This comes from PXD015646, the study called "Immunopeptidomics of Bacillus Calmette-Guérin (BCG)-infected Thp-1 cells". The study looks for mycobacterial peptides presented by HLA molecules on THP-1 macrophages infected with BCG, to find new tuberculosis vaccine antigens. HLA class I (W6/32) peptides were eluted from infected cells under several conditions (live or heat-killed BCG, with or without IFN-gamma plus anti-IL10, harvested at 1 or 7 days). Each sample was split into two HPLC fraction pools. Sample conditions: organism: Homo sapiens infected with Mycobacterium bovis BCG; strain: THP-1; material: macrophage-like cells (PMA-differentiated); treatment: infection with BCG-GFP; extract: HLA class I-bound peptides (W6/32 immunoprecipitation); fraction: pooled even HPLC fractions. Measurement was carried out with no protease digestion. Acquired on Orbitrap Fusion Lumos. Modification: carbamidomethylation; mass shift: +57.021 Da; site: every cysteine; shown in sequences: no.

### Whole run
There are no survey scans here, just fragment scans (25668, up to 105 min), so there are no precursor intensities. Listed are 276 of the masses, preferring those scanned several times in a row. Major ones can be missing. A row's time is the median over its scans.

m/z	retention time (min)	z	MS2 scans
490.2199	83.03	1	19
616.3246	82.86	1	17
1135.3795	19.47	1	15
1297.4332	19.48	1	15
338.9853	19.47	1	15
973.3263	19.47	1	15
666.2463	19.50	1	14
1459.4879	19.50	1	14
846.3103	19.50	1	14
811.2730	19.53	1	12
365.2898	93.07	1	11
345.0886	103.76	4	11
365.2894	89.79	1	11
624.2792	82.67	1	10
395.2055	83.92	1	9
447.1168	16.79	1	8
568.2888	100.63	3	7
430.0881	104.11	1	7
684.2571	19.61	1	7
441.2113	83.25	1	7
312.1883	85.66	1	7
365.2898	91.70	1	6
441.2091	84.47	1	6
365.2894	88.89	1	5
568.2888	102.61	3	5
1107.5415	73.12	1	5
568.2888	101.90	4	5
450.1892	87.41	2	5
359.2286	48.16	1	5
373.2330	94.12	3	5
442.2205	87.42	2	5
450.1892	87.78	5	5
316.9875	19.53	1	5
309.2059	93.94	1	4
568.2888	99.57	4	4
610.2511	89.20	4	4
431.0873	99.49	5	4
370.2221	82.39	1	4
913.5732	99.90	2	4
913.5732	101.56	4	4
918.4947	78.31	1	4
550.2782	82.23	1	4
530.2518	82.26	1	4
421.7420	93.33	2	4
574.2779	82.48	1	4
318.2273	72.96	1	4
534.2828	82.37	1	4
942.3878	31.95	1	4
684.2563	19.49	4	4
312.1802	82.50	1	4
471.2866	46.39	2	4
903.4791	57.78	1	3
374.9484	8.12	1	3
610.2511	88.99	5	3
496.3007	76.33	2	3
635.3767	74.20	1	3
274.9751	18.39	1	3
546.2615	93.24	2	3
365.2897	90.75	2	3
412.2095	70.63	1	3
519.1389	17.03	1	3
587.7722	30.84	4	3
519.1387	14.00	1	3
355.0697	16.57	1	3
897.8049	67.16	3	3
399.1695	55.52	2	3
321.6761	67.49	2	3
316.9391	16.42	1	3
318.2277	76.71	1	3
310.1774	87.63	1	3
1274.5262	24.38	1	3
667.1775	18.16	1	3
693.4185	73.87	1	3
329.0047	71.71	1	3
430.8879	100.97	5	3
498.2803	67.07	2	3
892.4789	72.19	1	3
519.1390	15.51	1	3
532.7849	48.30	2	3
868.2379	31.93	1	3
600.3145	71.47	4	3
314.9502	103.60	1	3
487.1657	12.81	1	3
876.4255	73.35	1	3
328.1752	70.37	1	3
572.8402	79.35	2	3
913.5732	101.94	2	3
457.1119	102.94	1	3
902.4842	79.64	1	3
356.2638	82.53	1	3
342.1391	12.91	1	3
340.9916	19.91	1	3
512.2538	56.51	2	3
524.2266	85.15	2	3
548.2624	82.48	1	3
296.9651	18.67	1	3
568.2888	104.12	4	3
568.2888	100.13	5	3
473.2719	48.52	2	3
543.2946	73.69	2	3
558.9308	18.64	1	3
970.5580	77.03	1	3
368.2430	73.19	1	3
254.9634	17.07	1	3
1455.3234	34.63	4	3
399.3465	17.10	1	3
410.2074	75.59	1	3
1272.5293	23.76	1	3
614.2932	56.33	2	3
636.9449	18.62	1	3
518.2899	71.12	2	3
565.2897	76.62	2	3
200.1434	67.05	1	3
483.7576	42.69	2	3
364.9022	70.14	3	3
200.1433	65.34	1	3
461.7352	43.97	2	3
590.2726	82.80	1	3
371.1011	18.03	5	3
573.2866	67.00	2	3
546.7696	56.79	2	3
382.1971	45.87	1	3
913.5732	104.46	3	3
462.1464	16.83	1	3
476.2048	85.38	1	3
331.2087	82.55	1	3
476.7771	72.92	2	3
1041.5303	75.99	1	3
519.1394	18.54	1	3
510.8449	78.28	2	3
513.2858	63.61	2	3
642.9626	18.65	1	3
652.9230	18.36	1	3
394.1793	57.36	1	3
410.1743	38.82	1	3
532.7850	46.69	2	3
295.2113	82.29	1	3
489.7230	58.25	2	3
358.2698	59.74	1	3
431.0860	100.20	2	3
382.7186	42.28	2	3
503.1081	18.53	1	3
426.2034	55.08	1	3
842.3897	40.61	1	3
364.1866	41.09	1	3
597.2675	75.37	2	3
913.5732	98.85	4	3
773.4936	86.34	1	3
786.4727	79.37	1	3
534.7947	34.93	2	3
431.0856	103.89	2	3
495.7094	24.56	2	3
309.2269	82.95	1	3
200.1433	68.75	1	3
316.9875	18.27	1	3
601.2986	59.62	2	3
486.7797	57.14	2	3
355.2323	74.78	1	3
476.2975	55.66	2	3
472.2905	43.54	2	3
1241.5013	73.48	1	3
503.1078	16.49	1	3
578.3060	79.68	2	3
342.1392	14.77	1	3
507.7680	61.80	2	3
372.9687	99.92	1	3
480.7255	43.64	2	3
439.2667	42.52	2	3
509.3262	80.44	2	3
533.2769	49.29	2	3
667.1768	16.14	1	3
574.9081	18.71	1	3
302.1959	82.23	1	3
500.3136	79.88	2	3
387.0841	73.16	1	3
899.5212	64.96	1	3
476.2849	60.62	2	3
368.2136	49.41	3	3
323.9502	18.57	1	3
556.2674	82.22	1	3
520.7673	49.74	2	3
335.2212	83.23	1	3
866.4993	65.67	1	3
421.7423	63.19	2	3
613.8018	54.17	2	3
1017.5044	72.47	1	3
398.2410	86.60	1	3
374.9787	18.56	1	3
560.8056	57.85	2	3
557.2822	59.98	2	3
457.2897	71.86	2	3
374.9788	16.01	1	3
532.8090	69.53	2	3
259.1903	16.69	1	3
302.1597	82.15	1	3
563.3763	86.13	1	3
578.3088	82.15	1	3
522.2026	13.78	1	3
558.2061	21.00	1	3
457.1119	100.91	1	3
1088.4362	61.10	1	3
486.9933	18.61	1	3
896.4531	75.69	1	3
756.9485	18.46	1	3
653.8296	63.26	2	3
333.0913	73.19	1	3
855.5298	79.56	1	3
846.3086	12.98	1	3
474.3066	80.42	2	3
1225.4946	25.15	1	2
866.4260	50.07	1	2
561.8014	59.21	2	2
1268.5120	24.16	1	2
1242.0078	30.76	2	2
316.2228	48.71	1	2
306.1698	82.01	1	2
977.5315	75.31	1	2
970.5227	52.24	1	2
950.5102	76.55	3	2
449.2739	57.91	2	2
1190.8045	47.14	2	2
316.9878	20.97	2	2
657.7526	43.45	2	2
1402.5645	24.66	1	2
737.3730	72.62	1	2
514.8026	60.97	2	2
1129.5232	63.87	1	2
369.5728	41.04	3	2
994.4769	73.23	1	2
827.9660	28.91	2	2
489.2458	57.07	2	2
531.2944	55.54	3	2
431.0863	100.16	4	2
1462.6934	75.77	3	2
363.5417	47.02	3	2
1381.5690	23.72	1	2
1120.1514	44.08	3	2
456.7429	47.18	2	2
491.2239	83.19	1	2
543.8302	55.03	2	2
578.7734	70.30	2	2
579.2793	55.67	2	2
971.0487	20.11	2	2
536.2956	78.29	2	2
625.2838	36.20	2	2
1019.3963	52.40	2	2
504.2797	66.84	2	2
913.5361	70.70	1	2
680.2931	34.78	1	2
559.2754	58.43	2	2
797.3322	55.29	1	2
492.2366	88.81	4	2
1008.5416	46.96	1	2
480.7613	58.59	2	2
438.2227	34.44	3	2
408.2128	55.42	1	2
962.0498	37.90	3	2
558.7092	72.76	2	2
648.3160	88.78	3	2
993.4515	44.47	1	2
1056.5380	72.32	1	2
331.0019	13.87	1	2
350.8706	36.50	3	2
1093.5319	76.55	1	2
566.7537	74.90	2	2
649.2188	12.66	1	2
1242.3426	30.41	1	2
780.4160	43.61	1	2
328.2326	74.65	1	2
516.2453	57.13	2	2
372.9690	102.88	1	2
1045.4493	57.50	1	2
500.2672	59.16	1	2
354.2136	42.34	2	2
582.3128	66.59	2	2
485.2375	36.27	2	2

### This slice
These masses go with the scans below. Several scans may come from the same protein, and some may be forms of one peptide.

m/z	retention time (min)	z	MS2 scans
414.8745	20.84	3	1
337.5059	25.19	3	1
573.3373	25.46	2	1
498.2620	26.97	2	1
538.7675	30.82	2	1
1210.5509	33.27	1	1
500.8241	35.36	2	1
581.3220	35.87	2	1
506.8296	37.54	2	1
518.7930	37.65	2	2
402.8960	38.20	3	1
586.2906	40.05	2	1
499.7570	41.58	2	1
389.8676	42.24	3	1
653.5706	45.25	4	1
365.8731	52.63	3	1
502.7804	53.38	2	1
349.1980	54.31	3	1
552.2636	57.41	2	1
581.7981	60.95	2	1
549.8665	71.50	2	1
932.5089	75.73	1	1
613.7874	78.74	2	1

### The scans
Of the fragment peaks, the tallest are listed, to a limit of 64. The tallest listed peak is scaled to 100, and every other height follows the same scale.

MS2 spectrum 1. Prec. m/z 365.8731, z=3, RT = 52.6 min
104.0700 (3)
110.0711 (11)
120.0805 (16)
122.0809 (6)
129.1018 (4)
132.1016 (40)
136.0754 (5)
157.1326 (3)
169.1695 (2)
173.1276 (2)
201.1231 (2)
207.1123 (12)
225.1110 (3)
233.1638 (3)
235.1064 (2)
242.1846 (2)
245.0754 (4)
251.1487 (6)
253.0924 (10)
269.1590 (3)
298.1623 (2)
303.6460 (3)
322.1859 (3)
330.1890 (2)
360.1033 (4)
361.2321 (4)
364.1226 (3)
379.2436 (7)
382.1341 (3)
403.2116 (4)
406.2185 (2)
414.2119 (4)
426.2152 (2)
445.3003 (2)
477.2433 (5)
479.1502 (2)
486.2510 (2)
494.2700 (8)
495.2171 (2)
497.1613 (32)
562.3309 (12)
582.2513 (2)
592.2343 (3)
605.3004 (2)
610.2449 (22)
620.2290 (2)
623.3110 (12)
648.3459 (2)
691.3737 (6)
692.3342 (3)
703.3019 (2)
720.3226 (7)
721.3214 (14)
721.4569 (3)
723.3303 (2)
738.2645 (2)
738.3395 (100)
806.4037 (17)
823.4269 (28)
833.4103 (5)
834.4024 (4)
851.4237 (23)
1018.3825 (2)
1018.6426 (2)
Candidates:
- KLHDEDLLL [very strong]
Explained peaks:
b6: 738.3395
y1: 132.1016
int(HDED): 497.1613
a7: 823.4269
b7: 851.4237
b5: 623.3110
immonium H: 110.0711
int(HD): 253.0924
b4: 494.2700
b6-H2O: 720.3226
b3: 379.2436
int(LH): 251.1487
b7-H2O: 833.4103
b4-NH3: 477.2433
int(DE): 245.0754
int(DED): 360.1033
b7-NH3: 834.4024
b3-H2O: 361.2321
int(HDE): 382.1341
b5-NH3++: 303.6460
int(HDE-H2O): 364.1226
b7++: 426.2152
int(LHDE): 495.2171
b5-H2O: 605.3004
b2: 242.1846

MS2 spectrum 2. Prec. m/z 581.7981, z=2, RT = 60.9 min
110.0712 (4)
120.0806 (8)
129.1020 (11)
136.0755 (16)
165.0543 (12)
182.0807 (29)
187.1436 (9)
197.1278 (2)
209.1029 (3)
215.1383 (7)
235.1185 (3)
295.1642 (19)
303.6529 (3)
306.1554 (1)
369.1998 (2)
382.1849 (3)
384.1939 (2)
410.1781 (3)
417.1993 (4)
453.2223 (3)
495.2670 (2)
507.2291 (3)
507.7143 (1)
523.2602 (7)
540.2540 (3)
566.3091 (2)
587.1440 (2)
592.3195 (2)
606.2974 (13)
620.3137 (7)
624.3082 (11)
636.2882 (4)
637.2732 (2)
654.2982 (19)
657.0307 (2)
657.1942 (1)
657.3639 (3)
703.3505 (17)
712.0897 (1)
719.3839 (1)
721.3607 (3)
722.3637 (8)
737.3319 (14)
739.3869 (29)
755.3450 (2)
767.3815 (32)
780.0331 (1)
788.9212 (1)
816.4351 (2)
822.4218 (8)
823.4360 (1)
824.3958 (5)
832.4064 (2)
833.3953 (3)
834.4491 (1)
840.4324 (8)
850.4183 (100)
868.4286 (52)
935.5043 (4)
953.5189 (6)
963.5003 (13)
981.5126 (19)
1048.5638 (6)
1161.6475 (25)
Candidates:
- FPHASNITLY [very strong]
Explained peaks:
b8-H2O: 850.4183
b8: 868.4286
b7: 767.3815
a7: 739.3869
y1: 182.0807
b6: 654.2982
b9: 981.5126
y2: 295.1642
immonium Y: 136.0755
b9-H2O: 963.5003
int(IT-CO): 187.1436
a8: 840.4324
immonium F: 120.0806
int(PHASNI): 620.3137
int(IT): 215.1383
a9: 953.5189
immonium H: 110.0712
b6-H2O: 636.2882
b5: 540.2540
b3: 382.1849
int(PHASN): 507.2291
b4: 453.2223
int(HA): 209.1029
int(HASN): 410.1781
int(PH): 235.1185
b6-NH3: 637.2732
int(IT-H2O): 197.1278
b7++: 384.1939
int(PHA): 306.1554

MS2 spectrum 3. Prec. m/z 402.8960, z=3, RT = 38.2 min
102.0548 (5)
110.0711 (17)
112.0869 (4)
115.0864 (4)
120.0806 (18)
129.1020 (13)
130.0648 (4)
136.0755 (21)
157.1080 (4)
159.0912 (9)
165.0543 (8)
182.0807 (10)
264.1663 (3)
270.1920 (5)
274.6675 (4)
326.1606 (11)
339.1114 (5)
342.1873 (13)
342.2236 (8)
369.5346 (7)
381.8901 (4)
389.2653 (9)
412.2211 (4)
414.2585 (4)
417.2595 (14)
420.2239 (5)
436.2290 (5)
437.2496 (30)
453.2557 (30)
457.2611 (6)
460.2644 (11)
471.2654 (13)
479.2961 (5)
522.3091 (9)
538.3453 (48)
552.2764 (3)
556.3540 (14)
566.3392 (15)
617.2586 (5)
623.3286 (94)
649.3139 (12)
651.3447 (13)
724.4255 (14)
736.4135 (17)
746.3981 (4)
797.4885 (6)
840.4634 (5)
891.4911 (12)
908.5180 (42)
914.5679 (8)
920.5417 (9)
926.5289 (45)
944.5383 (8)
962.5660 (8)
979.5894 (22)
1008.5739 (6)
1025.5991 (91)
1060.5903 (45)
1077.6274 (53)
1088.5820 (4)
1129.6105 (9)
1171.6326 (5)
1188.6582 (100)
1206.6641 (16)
Candidates:
- EGRKLWRVY [very strong]
Explained peaks:
y4: 623.3286
b8: 1025.5991
y8: 1077.6274
b7: 926.5289
b7-H2O: 908.5180
b4-H2O: 453.2557
y3: 437.2496
immonium Y: 136.0755
y5: 736.4135
p: 1206.6641
b5-H2O: 566.3392
b4: 471.2654
y1: 182.0807
immonium W: 159.0912
int(GRK): 342.2236
b8-NH3: 1008.5739
a1: 102.0548
y3-NH3: 420.2239
immonium R-NH3: 112.0869

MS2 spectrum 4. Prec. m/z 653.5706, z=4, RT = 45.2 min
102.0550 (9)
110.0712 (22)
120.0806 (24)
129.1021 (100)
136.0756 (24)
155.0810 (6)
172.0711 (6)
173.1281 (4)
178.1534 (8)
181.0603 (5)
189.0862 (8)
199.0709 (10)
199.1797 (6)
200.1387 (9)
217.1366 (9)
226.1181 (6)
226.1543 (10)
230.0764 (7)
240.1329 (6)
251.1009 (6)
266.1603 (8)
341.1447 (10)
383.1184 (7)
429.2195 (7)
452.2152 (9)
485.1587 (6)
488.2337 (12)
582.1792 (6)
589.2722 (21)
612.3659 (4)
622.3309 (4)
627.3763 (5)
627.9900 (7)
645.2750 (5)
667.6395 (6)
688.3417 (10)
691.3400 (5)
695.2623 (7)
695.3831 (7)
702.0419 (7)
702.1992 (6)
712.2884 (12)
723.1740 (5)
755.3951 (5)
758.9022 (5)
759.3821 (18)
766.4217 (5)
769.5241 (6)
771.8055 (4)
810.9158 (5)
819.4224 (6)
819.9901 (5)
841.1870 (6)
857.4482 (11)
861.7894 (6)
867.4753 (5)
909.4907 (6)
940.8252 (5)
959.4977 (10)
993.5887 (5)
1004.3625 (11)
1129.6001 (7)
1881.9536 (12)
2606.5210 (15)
Candidates:
- ESDNGNIMIQKHDGITVAVHKM(+15.99)AS [strong]
Explained peaks:
immonium H: 110.0712
y5: 589.2722
y7: 759.3821
b7-H2O: 712.2884
y17: 1881.9536
b2-H2O: 199.0709
y6: 688.3417
y9: 959.4977
a1: 102.0550
y4: 452.2152
a2: 189.0862
y17+++: 627.9900
y7-CH4SO: 695.3831
y11: 1129.6001
y15++: 819.4224
b5-H2O: 485.1587
y13++: 691.3400
y15-NH3++: 810.9158
y14++: 755.3951

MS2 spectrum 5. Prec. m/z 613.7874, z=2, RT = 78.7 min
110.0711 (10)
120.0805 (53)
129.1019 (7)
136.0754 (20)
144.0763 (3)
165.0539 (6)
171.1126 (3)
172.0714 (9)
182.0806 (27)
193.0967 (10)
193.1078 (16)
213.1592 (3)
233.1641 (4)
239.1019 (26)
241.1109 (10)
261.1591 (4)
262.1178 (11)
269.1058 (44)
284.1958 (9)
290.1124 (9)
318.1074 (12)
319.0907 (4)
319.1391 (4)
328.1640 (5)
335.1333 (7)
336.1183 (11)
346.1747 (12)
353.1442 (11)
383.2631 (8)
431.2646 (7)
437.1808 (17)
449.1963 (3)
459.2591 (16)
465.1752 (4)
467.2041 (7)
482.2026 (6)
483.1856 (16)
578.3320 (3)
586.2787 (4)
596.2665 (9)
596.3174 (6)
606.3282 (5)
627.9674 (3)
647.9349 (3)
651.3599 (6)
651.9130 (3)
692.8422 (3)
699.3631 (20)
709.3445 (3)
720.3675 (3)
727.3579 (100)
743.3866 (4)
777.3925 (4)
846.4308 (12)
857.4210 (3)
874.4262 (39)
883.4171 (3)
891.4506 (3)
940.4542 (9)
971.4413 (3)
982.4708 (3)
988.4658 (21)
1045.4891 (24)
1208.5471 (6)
Candidates:
- HMPTFLFNGY [very strong]
Explained peaks:
b6: 727.3579
immonium F: 120.0805
b2: 269.1058
b7: 874.4262
y1: 182.0806
y2: 239.1019
b9: 1045.4891
b8: 988.4658
immonium Y: 136.0754
a6: 699.3631
y4-NH3: 483.1856
int(PTFL): 459.2591
int(PTF): 346.1747
a7: 846.4308
int(FN): 262.1178
y3-NH3: 336.1183
y3: 353.1442
immonium H: 110.0711
a2: 241.1109
b5-H2O: 596.2665
y8-H2O: 940.4542
int(NG): 172.0714
b4: 467.2041
y3-H2O: 335.1333
y4-H2O: 482.2026
int(PTF-H2O): 328.1640
int(PTFLF): 606.3282
int(FL): 261.1591
int(FL-CO): 233.1641
int(FNG): 319.1391
b4-H2O: 449.1963
int(PTFLFN): 720.3675
b8-NH3: 971.4413
int(NG-CO): 144.0763
b6-H2O: 709.3445

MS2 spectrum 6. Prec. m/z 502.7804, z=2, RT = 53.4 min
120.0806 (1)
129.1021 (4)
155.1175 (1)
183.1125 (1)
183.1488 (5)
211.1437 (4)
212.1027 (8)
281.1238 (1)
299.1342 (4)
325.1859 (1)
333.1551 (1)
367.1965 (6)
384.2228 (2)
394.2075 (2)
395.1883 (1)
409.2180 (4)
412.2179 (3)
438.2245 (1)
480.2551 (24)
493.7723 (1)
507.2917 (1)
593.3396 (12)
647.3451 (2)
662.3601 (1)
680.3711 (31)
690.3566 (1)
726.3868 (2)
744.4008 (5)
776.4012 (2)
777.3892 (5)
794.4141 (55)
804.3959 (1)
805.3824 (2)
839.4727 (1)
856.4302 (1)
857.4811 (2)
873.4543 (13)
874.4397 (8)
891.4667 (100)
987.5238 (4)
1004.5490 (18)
Candidates:
- LPNSIASRF [very strong]
Explained peaks:
y8: 891.4667
y7: 794.4141
y6: 680.3711
y4: 480.2551
p: 1004.5490
y8-H2O: 873.4543
y5: 593.3396
int(PN): 212.1027
y8-NH3: 874.4397
a2: 183.1488
y7-NH3: 777.3892
y3: 409.2180
int(PNS): 299.1342
b2: 211.1437
b4: 412.2179
b4-H2O: 394.2075
y7-H2O: 776.4012
a4: 384.2228
y6-H2O: 662.3601
immonium F: 120.0806
b8: 839.4727
int(PNS-H2O): 281.1238
b3: 325.1859
p-H2O++: 493.7723
b4-NH3: 395.1883
b5-H2O: 507.2917

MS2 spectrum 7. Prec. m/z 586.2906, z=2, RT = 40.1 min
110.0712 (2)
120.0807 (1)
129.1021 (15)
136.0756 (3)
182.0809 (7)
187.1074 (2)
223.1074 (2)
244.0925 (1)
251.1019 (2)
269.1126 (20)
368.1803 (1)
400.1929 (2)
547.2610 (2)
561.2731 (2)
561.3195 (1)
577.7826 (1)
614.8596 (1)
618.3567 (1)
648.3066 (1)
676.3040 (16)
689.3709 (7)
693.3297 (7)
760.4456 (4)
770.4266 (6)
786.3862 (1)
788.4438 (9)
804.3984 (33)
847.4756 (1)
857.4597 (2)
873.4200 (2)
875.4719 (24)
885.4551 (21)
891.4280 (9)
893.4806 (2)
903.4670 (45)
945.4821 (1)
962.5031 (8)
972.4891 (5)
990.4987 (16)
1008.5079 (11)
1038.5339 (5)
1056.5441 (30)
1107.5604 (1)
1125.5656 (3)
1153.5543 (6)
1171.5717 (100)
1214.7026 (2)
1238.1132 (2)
Candidates:
- DQRFEKVSY [very strong]
Explained peaks:
p: 1171.5717
b7: 903.4670
b6: 804.3984
y8: 1056.5441
a7: 875.4719
b7-H2O: 885.4551
y2: 269.1126
b8: 990.4987
b5: 676.3040
a8: 962.5031
y1: 182.0809
y8-H2O: 1038.5339
b8-H2O: 972.4891
immonium Y: 136.0756
int(VS): 187.1074
int(QRFE): 561.2731
b4: 547.2610
b3: 400.1929
y2-H2O: 251.1019
b6-H2O: 786.3862
immonium F: 120.0807
a5: 648.3066
y3: 368.1803
b2: 244.0925

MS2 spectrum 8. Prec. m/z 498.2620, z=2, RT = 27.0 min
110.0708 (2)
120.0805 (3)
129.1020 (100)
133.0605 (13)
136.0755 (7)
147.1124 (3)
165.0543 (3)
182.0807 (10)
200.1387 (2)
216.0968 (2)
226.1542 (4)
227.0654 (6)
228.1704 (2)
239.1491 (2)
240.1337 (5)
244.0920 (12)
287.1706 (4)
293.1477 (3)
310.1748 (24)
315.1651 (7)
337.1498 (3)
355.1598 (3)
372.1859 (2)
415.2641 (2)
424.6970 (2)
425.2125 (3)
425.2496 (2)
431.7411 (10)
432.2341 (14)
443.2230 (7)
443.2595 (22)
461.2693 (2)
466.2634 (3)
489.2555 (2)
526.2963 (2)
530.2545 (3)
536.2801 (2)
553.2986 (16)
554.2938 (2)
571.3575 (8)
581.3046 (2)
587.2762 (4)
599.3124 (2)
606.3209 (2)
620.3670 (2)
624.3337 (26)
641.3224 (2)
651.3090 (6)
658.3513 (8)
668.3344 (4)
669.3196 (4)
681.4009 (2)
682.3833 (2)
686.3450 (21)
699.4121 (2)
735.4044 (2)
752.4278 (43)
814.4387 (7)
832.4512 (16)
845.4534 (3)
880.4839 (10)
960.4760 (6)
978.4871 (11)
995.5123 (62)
Candidates:
- DQKASGVKY [very strong]
Explained peaks:
p: 995.5123
y7: 752.4278
y6: 624.3337
y2: 310.1748
b7: 686.3450
y5: 553.2986
y8-NH3++: 432.2341
b2: 244.0920
y8: 880.4839
y1: 182.0807
y8-H2O++: 431.7411
a7: 658.3513
b4: 443.2230
immonium Y: 136.0755
int(ASGV): 315.1651
b8: 814.4387
b2-NH3: 227.0654
int(KAS): 287.1706
b7-H2O: 668.3344
b6: 587.2762
b7-NH3: 669.3196
y4: 466.2634
b4-H2O: 425.2125
b3-NH3: 355.1598
b5: 530.2545
y2-NH3: 293.1477
int(VK): 228.1704
b3: 372.1859
y7-NH3: 735.4044
p-H2O++: 489.2555
y6-H2O: 606.3209
int(KA): 200.1387
a2: 216.0968

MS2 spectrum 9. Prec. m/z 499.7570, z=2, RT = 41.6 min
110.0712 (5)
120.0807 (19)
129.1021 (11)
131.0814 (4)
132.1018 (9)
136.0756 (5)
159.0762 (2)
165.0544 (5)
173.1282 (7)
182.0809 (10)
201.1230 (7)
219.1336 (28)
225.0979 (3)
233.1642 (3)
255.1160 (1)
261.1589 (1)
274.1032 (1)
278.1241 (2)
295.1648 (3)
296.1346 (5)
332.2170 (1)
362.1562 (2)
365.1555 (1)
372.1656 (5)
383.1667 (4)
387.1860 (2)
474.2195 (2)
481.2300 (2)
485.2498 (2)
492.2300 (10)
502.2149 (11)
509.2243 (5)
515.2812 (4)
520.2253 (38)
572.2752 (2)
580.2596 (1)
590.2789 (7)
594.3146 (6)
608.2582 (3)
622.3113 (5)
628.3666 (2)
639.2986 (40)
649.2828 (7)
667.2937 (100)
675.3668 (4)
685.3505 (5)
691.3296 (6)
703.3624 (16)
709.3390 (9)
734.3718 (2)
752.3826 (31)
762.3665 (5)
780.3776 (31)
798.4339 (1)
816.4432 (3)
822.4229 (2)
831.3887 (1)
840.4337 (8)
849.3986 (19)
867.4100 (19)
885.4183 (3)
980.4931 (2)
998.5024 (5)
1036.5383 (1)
Candidates:
- SAHSHFISL [very strong]
Explained peaks:
b6: 667.2937
a6: 639.2986
b5: 520.2253
a7: 752.3826
b7: 780.3776
y2: 219.1336
b8: 867.4100
b8-H2O: 849.3986
immonium F: 120.0807
b5-H2O: 502.2149
a5: 492.2300
y1: 132.1018
y7: 840.4337
b6-H2O: 649.2828
y2-H2O: 201.1230
int(HSHF): 509.2243
p: 998.5024
immonium H: 110.0712
int(SHF): 372.1656
b7-H2O: 762.3665
b3: 296.1346
a2: 131.0814
b4: 383.1667
int(FI-CO): 233.1642
int(HS): 225.0979
int(SHFI): 485.2498
b3-H2O: 278.1241
int(HSH): 362.1562
b2: 159.0762
y7-H2O: 822.4229
b4-H2O: 365.1555
y3: 332.2170
int(FI): 261.1589

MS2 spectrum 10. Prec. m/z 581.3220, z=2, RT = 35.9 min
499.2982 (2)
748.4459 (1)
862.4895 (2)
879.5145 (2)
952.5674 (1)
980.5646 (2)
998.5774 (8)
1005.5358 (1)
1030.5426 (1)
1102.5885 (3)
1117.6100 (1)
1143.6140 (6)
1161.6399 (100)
Candidates:
- RPREIINTY [strong]
Explained peaks:
p: 1161.6399
b8: 980.5646
b7: 879.5145
b7-NH3: 862.4895
a8: 952.5674
y8: 1005.5358
b6-NH3: 748.4459

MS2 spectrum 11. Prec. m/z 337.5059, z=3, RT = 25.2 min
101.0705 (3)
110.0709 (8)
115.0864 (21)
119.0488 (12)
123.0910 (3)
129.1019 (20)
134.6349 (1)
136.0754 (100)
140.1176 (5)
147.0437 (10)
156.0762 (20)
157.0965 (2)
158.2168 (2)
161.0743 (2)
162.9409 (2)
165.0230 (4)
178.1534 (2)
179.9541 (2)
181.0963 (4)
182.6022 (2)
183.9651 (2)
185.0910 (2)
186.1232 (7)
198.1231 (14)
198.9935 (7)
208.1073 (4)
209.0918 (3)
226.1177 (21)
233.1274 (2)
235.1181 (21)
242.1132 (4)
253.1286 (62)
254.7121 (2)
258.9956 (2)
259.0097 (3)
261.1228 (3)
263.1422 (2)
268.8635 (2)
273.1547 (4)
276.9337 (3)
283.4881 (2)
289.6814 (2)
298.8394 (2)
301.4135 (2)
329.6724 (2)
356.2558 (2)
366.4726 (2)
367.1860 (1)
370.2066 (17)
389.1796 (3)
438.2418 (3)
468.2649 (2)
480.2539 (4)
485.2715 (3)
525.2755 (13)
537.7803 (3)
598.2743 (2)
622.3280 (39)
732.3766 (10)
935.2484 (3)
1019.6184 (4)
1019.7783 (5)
Candidates:
- YPQPSGKPH [very strong]
Explained peaks:
immonium Y: 136.0754
y2: 253.1286
y6: 622.3280
y2-H2O: 235.1181
int(PQ): 226.1177
y1: 156.0762
int(PSGK): 370.2066
int(PQ-CO): 198.1231
y5: 525.2755
y7-H2O: 732.3766
immonium H: 110.0709
int(GK): 186.1232
int(SGK): 273.1547
int(PSG): 242.1132
b3: 389.1796
y4: 438.2418
b2: 261.1228
immonium Q: 101.0705
y3-NH3++: 182.6022
int(PS-CO): 157.0965
int(PS): 185.0910
a2: 233.1274
y5++: 263.1422
y7-NH3++: 367.1860

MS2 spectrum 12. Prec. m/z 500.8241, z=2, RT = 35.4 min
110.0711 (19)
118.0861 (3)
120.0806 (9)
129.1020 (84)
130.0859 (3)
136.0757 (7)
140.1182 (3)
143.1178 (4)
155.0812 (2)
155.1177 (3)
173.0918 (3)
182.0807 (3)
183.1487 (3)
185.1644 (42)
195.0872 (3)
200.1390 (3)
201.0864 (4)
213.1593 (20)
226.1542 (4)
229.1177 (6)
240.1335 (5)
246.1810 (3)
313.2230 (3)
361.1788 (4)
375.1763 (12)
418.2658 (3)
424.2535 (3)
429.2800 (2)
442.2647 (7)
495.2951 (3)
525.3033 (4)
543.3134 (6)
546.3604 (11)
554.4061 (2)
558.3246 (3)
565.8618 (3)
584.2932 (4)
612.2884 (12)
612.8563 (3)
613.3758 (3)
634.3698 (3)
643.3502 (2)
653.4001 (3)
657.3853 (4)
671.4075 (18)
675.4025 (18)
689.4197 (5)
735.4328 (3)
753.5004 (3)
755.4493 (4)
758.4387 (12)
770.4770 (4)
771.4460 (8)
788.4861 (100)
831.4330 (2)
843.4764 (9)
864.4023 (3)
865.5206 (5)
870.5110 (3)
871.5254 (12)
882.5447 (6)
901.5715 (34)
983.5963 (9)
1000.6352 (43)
Candidates:
- VILEKATKV [very strong]
Explained peaks:
y7: 788.4861
p: 1000.6352
a2: 185.1644
y8: 901.5715
b2: 213.1593
y6: 675.4025
y5: 546.3604
int(LEKA): 442.2647
y7-H2O: 770.4770
y4: 418.2658
y1: 118.0861
y2: 246.1810
int(KATK): 429.2800

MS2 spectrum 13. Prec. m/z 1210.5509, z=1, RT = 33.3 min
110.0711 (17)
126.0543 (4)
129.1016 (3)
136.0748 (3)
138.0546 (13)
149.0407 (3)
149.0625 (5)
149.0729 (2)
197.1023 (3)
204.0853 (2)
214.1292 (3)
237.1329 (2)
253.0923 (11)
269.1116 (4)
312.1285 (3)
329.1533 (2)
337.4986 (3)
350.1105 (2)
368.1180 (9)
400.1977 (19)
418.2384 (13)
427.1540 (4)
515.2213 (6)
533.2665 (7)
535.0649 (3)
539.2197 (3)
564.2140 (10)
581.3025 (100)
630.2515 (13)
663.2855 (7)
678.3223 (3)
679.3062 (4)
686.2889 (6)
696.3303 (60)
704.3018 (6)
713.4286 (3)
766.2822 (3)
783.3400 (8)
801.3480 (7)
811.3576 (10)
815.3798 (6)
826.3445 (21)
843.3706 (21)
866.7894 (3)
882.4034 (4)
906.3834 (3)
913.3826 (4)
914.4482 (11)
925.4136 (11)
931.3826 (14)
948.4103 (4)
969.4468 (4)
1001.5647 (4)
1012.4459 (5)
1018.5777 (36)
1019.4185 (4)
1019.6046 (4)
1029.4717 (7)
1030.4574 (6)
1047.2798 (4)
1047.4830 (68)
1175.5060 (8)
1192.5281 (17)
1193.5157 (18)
Candidates:
- YVHDDGRVSY [very strong]
Explained peaks:
y5: 581.3025
y9: 1047.4830
y6: 696.3303
b7: 843.3706
b7-NH3: 826.3445
b3: 400.1977
p-NH3: 1193.5157
immonium H: 110.0711
p-H2O: 1192.5281
y8-NH3: 931.3826
b5: 630.2515
b8-NH3: 925.4136
int(HD): 253.0923
y7: 811.3576
int(HDD): 368.1180
b9: 1029.4717
b4: 515.2213
a7: 815.3798
y9-NH3: 1030.4574
b9-NH3: 1012.4459
y2: 269.1116
y8: 948.4103
y6-NH3: 679.3062
y6-H2O: 678.3223
int(GR): 214.1292
immonium Y: 136.0748
int(VH): 237.1329
int(DGR): 329.1533

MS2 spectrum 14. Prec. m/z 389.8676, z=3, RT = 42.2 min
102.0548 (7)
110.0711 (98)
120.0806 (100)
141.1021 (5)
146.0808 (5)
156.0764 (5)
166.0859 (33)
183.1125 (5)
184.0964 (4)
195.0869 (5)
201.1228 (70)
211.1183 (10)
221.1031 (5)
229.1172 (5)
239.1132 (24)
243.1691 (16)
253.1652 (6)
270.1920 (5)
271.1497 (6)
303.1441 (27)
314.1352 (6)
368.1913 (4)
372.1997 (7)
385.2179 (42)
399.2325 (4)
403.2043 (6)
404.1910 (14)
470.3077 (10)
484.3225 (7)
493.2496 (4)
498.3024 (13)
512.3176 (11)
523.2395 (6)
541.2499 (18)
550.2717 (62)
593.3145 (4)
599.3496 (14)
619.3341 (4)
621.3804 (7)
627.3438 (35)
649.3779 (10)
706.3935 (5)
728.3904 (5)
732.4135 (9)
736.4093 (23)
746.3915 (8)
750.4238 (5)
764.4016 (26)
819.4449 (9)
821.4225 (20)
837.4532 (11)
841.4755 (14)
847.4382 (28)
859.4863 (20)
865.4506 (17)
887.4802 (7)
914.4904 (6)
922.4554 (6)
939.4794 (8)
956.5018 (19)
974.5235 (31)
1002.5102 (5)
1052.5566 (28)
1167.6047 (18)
Candidates:
- DLRLEHTHF [very strong]
Explained peaks:
immonium F: 120.0806
immonium H: 110.0711
a2: 201.1228
b3: 385.2179
b5: 627.3438
y1: 166.0859
b7-H2O: 847.4382
y8: 1052.5566
y2: 303.1441
b6: 764.4016
int(HT): 239.1132
a6: 736.4093
y4: 541.2499
b7: 865.4506
a5: 599.3496
y3: 404.1910
b4: 498.3024
a7: 837.4532
int(LRLE): 512.3176
a4: 470.3077
int(HT-CO): 211.1183
b6-H2O: 746.3915
y7: 939.4794
immonium E: 102.0548
y7-NH3: 922.4554
y4-H2O: 523.2395
b2: 229.1172
int(LR): 270.1920
int(HT-H2O): 221.1031
b8: 1002.5102
b8-NH3++: 493.2496
int(RLE): 399.2325
b3-NH3: 368.1913

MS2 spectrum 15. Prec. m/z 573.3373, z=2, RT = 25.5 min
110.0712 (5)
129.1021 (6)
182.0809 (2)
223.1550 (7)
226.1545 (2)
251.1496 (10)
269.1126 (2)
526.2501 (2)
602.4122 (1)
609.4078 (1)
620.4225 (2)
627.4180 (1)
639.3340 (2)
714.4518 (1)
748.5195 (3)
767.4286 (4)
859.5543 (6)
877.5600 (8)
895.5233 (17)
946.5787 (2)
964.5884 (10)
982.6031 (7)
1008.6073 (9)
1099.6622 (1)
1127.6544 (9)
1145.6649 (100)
Candidates:
- HLKKLKESY [very strong]
Explained peaks:
p: 1145.6649
y7: 895.5233
b8: 964.5884
b2: 251.1496
y8: 1008.6073
b7: 877.5600
a2: 223.1550
b7-H2O: 859.5543
immonium H: 110.0712
y6: 767.4286
b6: 748.5195
b8-H2O: 946.5787
y4: 526.2501
y2: 269.1126
y5: 639.3340
b5: 620.4225
y1: 182.0809
b5-H2O: 602.4122

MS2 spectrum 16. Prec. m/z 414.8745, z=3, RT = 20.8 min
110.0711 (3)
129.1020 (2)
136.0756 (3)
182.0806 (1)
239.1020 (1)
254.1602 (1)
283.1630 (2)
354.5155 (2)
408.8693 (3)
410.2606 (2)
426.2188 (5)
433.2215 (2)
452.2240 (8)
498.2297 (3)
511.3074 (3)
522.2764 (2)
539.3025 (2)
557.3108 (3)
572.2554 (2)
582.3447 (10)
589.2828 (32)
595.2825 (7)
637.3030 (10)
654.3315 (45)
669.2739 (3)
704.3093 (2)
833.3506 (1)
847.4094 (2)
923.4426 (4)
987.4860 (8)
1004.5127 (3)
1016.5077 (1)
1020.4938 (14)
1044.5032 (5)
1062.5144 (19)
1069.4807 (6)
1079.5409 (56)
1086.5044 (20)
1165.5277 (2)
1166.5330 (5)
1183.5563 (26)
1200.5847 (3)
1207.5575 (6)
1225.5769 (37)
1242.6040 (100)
Candidates:
- RPREDHGRGY [very strong]
Explained peaks:
p: 1242.6040
b5: 654.3315
y5: 589.2828
y9: 1086.5044
b5-NH3: 637.3030
b8-NH3: 987.4860
y4: 452.2240
y9-NH3: 1069.4807
b9-NH3: 1044.5032
immonium Y: 136.0756
immonium H: 110.0711
a4: 511.3074
int(PRED): 498.2297
b8: 1004.5127
p-H2O+++: 408.8693
y5-NH3: 572.2554
b4: 539.3025
b3: 410.2606
b4-NH3: 522.2764
y6: 704.3093
y1: 182.0806
b2: 254.1602
y7: 833.3506
y2: 239.1020

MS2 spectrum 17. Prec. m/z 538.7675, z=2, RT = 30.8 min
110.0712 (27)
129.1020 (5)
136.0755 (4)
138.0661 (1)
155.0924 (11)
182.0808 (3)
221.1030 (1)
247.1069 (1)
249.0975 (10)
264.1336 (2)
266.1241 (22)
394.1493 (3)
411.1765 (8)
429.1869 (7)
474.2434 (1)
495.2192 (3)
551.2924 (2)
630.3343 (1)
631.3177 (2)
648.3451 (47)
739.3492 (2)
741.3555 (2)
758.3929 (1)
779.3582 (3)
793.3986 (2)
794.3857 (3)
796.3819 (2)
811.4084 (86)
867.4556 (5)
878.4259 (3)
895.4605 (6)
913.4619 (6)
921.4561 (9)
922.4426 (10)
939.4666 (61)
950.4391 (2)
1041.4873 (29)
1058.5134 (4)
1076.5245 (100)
Candidates:
- HQYPGRGVY [very strong]
Explained peaks:
p: 1076.5245
y7: 811.4084
y8: 939.4666
y6: 648.3451
immonium H: 110.0712
b2: 266.1241
b2-NH3: 249.0975
y8-NH3: 922.4426
b3-H2O: 411.1765
b3: 429.1869
immonium Y: 136.0755
b8-NH3: 878.4259
b7-NH3: 779.3582
y7-NH3: 794.3857
y1: 182.0808
y5: 551.2924
y6-NH3: 631.3177
b7: 796.3819
int(YPGR): 474.2434

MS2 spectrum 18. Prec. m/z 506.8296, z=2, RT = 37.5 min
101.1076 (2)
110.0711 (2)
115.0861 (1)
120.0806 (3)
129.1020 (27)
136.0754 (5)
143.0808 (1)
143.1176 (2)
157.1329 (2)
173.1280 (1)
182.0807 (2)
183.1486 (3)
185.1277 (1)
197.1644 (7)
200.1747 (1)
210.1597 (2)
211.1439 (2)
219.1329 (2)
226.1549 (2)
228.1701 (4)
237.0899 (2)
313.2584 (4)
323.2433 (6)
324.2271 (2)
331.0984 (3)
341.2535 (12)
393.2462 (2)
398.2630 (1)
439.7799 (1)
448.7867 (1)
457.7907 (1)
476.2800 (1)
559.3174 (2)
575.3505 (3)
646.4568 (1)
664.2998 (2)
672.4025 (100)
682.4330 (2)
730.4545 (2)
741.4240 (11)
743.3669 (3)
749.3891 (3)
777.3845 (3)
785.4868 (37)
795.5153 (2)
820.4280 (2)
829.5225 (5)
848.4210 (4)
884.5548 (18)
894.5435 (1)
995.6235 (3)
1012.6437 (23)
Candidates:
- KVIPVTRSL [very strong]
Explained peaks:
y6: 672.4025
y7: 785.4868
p: 1012.6437
y8: 884.5548
b3: 341.2535
b3-H2O: 323.2433
b2: 228.1701
a3: 313.2584
y5: 575.3505
b2-NH3: 211.1439
b3-NH3: 324.2271
y7++: 393.2462
a1: 101.1076
b2-H2O: 210.1597
y2: 219.1329
y4: 476.2800
a2: 200.1747

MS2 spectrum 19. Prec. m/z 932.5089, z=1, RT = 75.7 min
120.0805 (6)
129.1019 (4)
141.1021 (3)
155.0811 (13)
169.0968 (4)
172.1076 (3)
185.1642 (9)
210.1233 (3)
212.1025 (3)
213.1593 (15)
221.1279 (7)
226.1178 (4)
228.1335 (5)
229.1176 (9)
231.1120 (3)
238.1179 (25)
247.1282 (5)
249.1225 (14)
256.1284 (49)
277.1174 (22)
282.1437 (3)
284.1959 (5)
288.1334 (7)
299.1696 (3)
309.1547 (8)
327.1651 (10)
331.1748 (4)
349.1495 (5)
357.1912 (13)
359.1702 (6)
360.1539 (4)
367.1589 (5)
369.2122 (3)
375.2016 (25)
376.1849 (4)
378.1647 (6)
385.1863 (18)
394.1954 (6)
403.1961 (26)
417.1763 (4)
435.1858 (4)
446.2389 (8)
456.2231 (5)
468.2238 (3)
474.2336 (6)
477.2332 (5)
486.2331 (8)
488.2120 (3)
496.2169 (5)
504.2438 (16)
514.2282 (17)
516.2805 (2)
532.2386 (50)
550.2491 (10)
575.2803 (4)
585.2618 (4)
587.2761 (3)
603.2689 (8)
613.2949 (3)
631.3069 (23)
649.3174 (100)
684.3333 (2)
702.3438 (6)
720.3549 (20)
Candidates:
- IVAPGTFEV [very strong]
Explained peaks:
y6: 649.3174
int(PGTFE): 532.2386
int(PGT): 256.1284
int(PGTF): 403.1961
int(PGT-H2O): 238.1179
y6-H2O: 631.3069
y7: 720.3549
b2: 213.1593
int(APGT): 327.1651
y2-H2O: 229.1176
a2: 185.1642
immonium F: 120.0805
y3: 394.1954
int(TFE): 378.1647
y7-H2O: 702.3438
y2: 247.1282
y4-H2O: 477.2332
b3: 284.1959
int(GTFE): 435.1858
int(APG): 226.1178
y3-H2O: 376.1849
int(TFE-H2O): 360.1539

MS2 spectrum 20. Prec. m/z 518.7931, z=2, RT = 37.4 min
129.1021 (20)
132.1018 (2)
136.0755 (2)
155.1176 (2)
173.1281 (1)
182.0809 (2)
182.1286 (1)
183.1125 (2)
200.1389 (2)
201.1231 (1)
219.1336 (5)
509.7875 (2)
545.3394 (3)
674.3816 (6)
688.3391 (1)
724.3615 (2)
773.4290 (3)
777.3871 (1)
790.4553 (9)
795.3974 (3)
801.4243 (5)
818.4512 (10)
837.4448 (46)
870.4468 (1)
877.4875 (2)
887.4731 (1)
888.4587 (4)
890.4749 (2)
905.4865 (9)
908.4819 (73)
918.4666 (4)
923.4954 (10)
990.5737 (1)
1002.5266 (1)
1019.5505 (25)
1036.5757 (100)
Candidates:
- KAYERGISL [very strong]
Explained peaks:
p: 1036.5757
y8: 908.4819
y7: 837.4448
b7: 818.4512
a7: 790.4553
b8: 905.4865
y6: 674.3816
y2: 219.1336
b7-NH3: 801.4243
b8-NH3: 888.4587
y5: 545.3394
p-H2O++: 509.7875
a8: 877.4875
b2: 200.1389
immonium Y: 136.0755
b2-NH3: 183.1125
y1: 132.1018
y8-H2O: 890.4749
b6-NH3: 688.3391
b2-H2O: 182.1286
y2-H2O: 201.1231
b8-H2O: 887.4731

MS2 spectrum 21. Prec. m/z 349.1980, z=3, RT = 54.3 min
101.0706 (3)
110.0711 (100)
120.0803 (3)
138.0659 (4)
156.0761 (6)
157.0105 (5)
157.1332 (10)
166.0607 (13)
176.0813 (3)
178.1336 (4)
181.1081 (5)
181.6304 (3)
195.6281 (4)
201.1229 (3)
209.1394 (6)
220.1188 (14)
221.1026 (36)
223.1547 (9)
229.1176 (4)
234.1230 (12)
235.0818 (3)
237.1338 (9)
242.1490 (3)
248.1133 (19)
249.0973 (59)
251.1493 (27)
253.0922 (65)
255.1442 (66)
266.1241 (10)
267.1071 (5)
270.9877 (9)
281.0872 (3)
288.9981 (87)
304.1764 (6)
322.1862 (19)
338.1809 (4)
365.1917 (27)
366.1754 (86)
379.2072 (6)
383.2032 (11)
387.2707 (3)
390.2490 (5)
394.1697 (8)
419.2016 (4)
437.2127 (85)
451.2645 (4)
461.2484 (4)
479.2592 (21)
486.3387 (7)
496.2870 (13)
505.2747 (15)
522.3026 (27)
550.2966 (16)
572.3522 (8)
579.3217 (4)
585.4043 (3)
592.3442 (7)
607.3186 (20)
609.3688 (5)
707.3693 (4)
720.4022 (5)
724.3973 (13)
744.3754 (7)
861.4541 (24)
Candidates:
- ALHDLLQHV [very strong]
Explained peaks:
immonium H: 110.0711
y3-NH3: 366.1754
b4: 437.2127
y2: 255.1442
int(HD): 253.0922
y3-H2O: 365.1917
a5: 522.3026
int(LH): 251.1493
y7: 861.4541
y4-NH3: 479.2592
b3: 322.1862
b5: 550.2966
y6: 724.3973
y4: 496.2870
y3: 383.2032
int(QH): 266.1241
a2: 157.1332
int(LH-CO): 223.1547
y2-H2O: 237.1338
y5-NH3: 592.3442
b3-H2O: 304.1764
int(LQH): 379.2072
y5: 609.3688
int(DL): 229.1176
b4-H2O: 419.2016
y6-NH3: 707.3693
int(LQ): 242.1490
immonium Q: 101.0706
int(DL-CO): 201.1229

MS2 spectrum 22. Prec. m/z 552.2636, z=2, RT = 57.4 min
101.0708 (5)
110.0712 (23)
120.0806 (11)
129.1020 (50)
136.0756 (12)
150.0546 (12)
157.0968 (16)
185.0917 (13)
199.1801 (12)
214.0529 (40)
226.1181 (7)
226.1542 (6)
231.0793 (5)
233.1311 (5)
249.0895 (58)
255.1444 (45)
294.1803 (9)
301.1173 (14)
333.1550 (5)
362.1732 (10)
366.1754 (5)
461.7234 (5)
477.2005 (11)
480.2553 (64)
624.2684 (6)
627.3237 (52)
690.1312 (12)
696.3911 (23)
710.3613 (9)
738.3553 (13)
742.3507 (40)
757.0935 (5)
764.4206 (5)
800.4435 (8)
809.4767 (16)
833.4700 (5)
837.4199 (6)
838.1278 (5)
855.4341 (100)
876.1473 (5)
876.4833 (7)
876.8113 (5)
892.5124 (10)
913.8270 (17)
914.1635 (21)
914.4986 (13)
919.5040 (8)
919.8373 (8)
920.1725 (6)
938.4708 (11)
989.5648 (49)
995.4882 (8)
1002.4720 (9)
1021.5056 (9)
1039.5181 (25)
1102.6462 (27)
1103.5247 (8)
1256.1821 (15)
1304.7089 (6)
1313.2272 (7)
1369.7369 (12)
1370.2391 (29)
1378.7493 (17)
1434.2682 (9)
Candidates:
- TM(+15.99)LDFPQHV [very strong]
Explained peaks:
y7: 855.4341
y4: 480.2553
b2: 249.0895
y5: 627.3237
y2: 255.1444
y6: 742.3507
immonium H: 110.0712
b2-CH4SO: 185.0917
b4: 477.2005
immonium F: 120.0806
y8-CH4SO: 938.4708
b3: 362.1732
y8: 1002.4720
int(PQ): 226.1181
b5: 624.2684
y7-H2O: 837.4199
b2-H2O: 231.0793
y3-NH3: 366.1754
immonium Q: 101.0708
Likely also present: LPKEDLIKF/2 at m/z 551.83, with y2 294.1803, b6 696.3911, y6 764.4206, b7 809.4767, y7 892.5124, y8 989.5648

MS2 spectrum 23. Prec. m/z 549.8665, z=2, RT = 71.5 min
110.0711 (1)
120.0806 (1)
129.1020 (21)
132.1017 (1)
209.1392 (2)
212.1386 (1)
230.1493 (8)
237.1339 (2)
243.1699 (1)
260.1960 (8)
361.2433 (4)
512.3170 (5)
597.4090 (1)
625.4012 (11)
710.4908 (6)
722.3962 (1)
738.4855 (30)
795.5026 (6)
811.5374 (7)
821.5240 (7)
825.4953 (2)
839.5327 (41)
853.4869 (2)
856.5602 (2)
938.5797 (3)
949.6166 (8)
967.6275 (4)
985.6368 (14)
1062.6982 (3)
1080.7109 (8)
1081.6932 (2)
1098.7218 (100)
Candidates:
- RLLELLTKL [very strong]
Explained peaks:
p: 1098.7218
b7: 839.5327
b6: 738.4855
b5: 625.4012
int(TK): 230.1493
y2: 260.1960
b8-H2O: 949.6166
b7-H2O: 821.5240
a7: 811.5374
a6: 710.4908
b4: 512.3170
y3: 361.2433
b8: 967.6275
y1: 132.1017
int(TK-H2O): 212.1386
a5: 597.4090
y2-NH3: 243.1699

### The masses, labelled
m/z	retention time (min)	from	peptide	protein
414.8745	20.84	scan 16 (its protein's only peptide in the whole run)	RPREDHGRGY	HNRNPU (rests on one peptide)
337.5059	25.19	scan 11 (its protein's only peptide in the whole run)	YPQPSGKPH	HIVEP3 (rests on one peptide)
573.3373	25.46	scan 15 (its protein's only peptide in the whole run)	HLKKLKESY	SUMO1 (rests on one peptide)
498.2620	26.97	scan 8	DQKASGVKY	CNPY3
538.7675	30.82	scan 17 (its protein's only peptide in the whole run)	HQYPGRGVY	ACBD3 (rests on one peptide)
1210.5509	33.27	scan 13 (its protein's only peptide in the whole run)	YVHDDGRVSY	GMFG (rests on one peptide)
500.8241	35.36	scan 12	VILEKATKV	XAB2
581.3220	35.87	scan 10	RPREIINTY	XAB2
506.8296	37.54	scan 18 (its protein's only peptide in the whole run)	KVIPVTRSL	ATAD2 (rests on one peptide)
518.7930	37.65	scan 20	KAYERGISL	XAB2
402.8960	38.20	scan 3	EGRKLWRVY	RIOX1
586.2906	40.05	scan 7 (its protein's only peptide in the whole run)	DQRFEKVSY	INPP5A (rests on one peptide)
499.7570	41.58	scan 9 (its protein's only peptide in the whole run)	SAHSHFISL	ARID2 (rests on one peptide)
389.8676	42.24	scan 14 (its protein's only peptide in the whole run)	DLRLEHTHF	C11orf54 (rests on one peptide)
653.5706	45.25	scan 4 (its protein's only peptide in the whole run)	ESDNGNIMIQKHDGITVAVHKM(+15.99)AS	LAMTOR5 (rests on one peptide)
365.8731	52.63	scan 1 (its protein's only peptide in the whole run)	KLHDEDLLL	GNE (rests on one peptide)
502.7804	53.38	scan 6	LPNSIASRF	TTC7A
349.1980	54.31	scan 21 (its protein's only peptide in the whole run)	ALHDLLQHV	TLN2 (rests on one peptide)
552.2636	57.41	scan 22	TM(+15.99)LDFPQHV	NLN
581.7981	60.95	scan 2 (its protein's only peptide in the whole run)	FPHASNITLY	TOR1A (rests on one peptide)
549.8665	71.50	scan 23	RLLELLTKL	MYD88
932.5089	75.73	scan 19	IVAPGTFEV	ILF2
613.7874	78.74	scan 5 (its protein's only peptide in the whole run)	HMPTFLFNGY	SASH1 (rests on one peptide)

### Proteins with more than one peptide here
- Scans 10, 12 and 20: 3 peptides of Pre-mRNA-splicing factor SYF1 (XAB2, Q9HCS7, Homo sapiens). These scans cover residues 370-378, 416-424 and 539-547 of its 855 residues.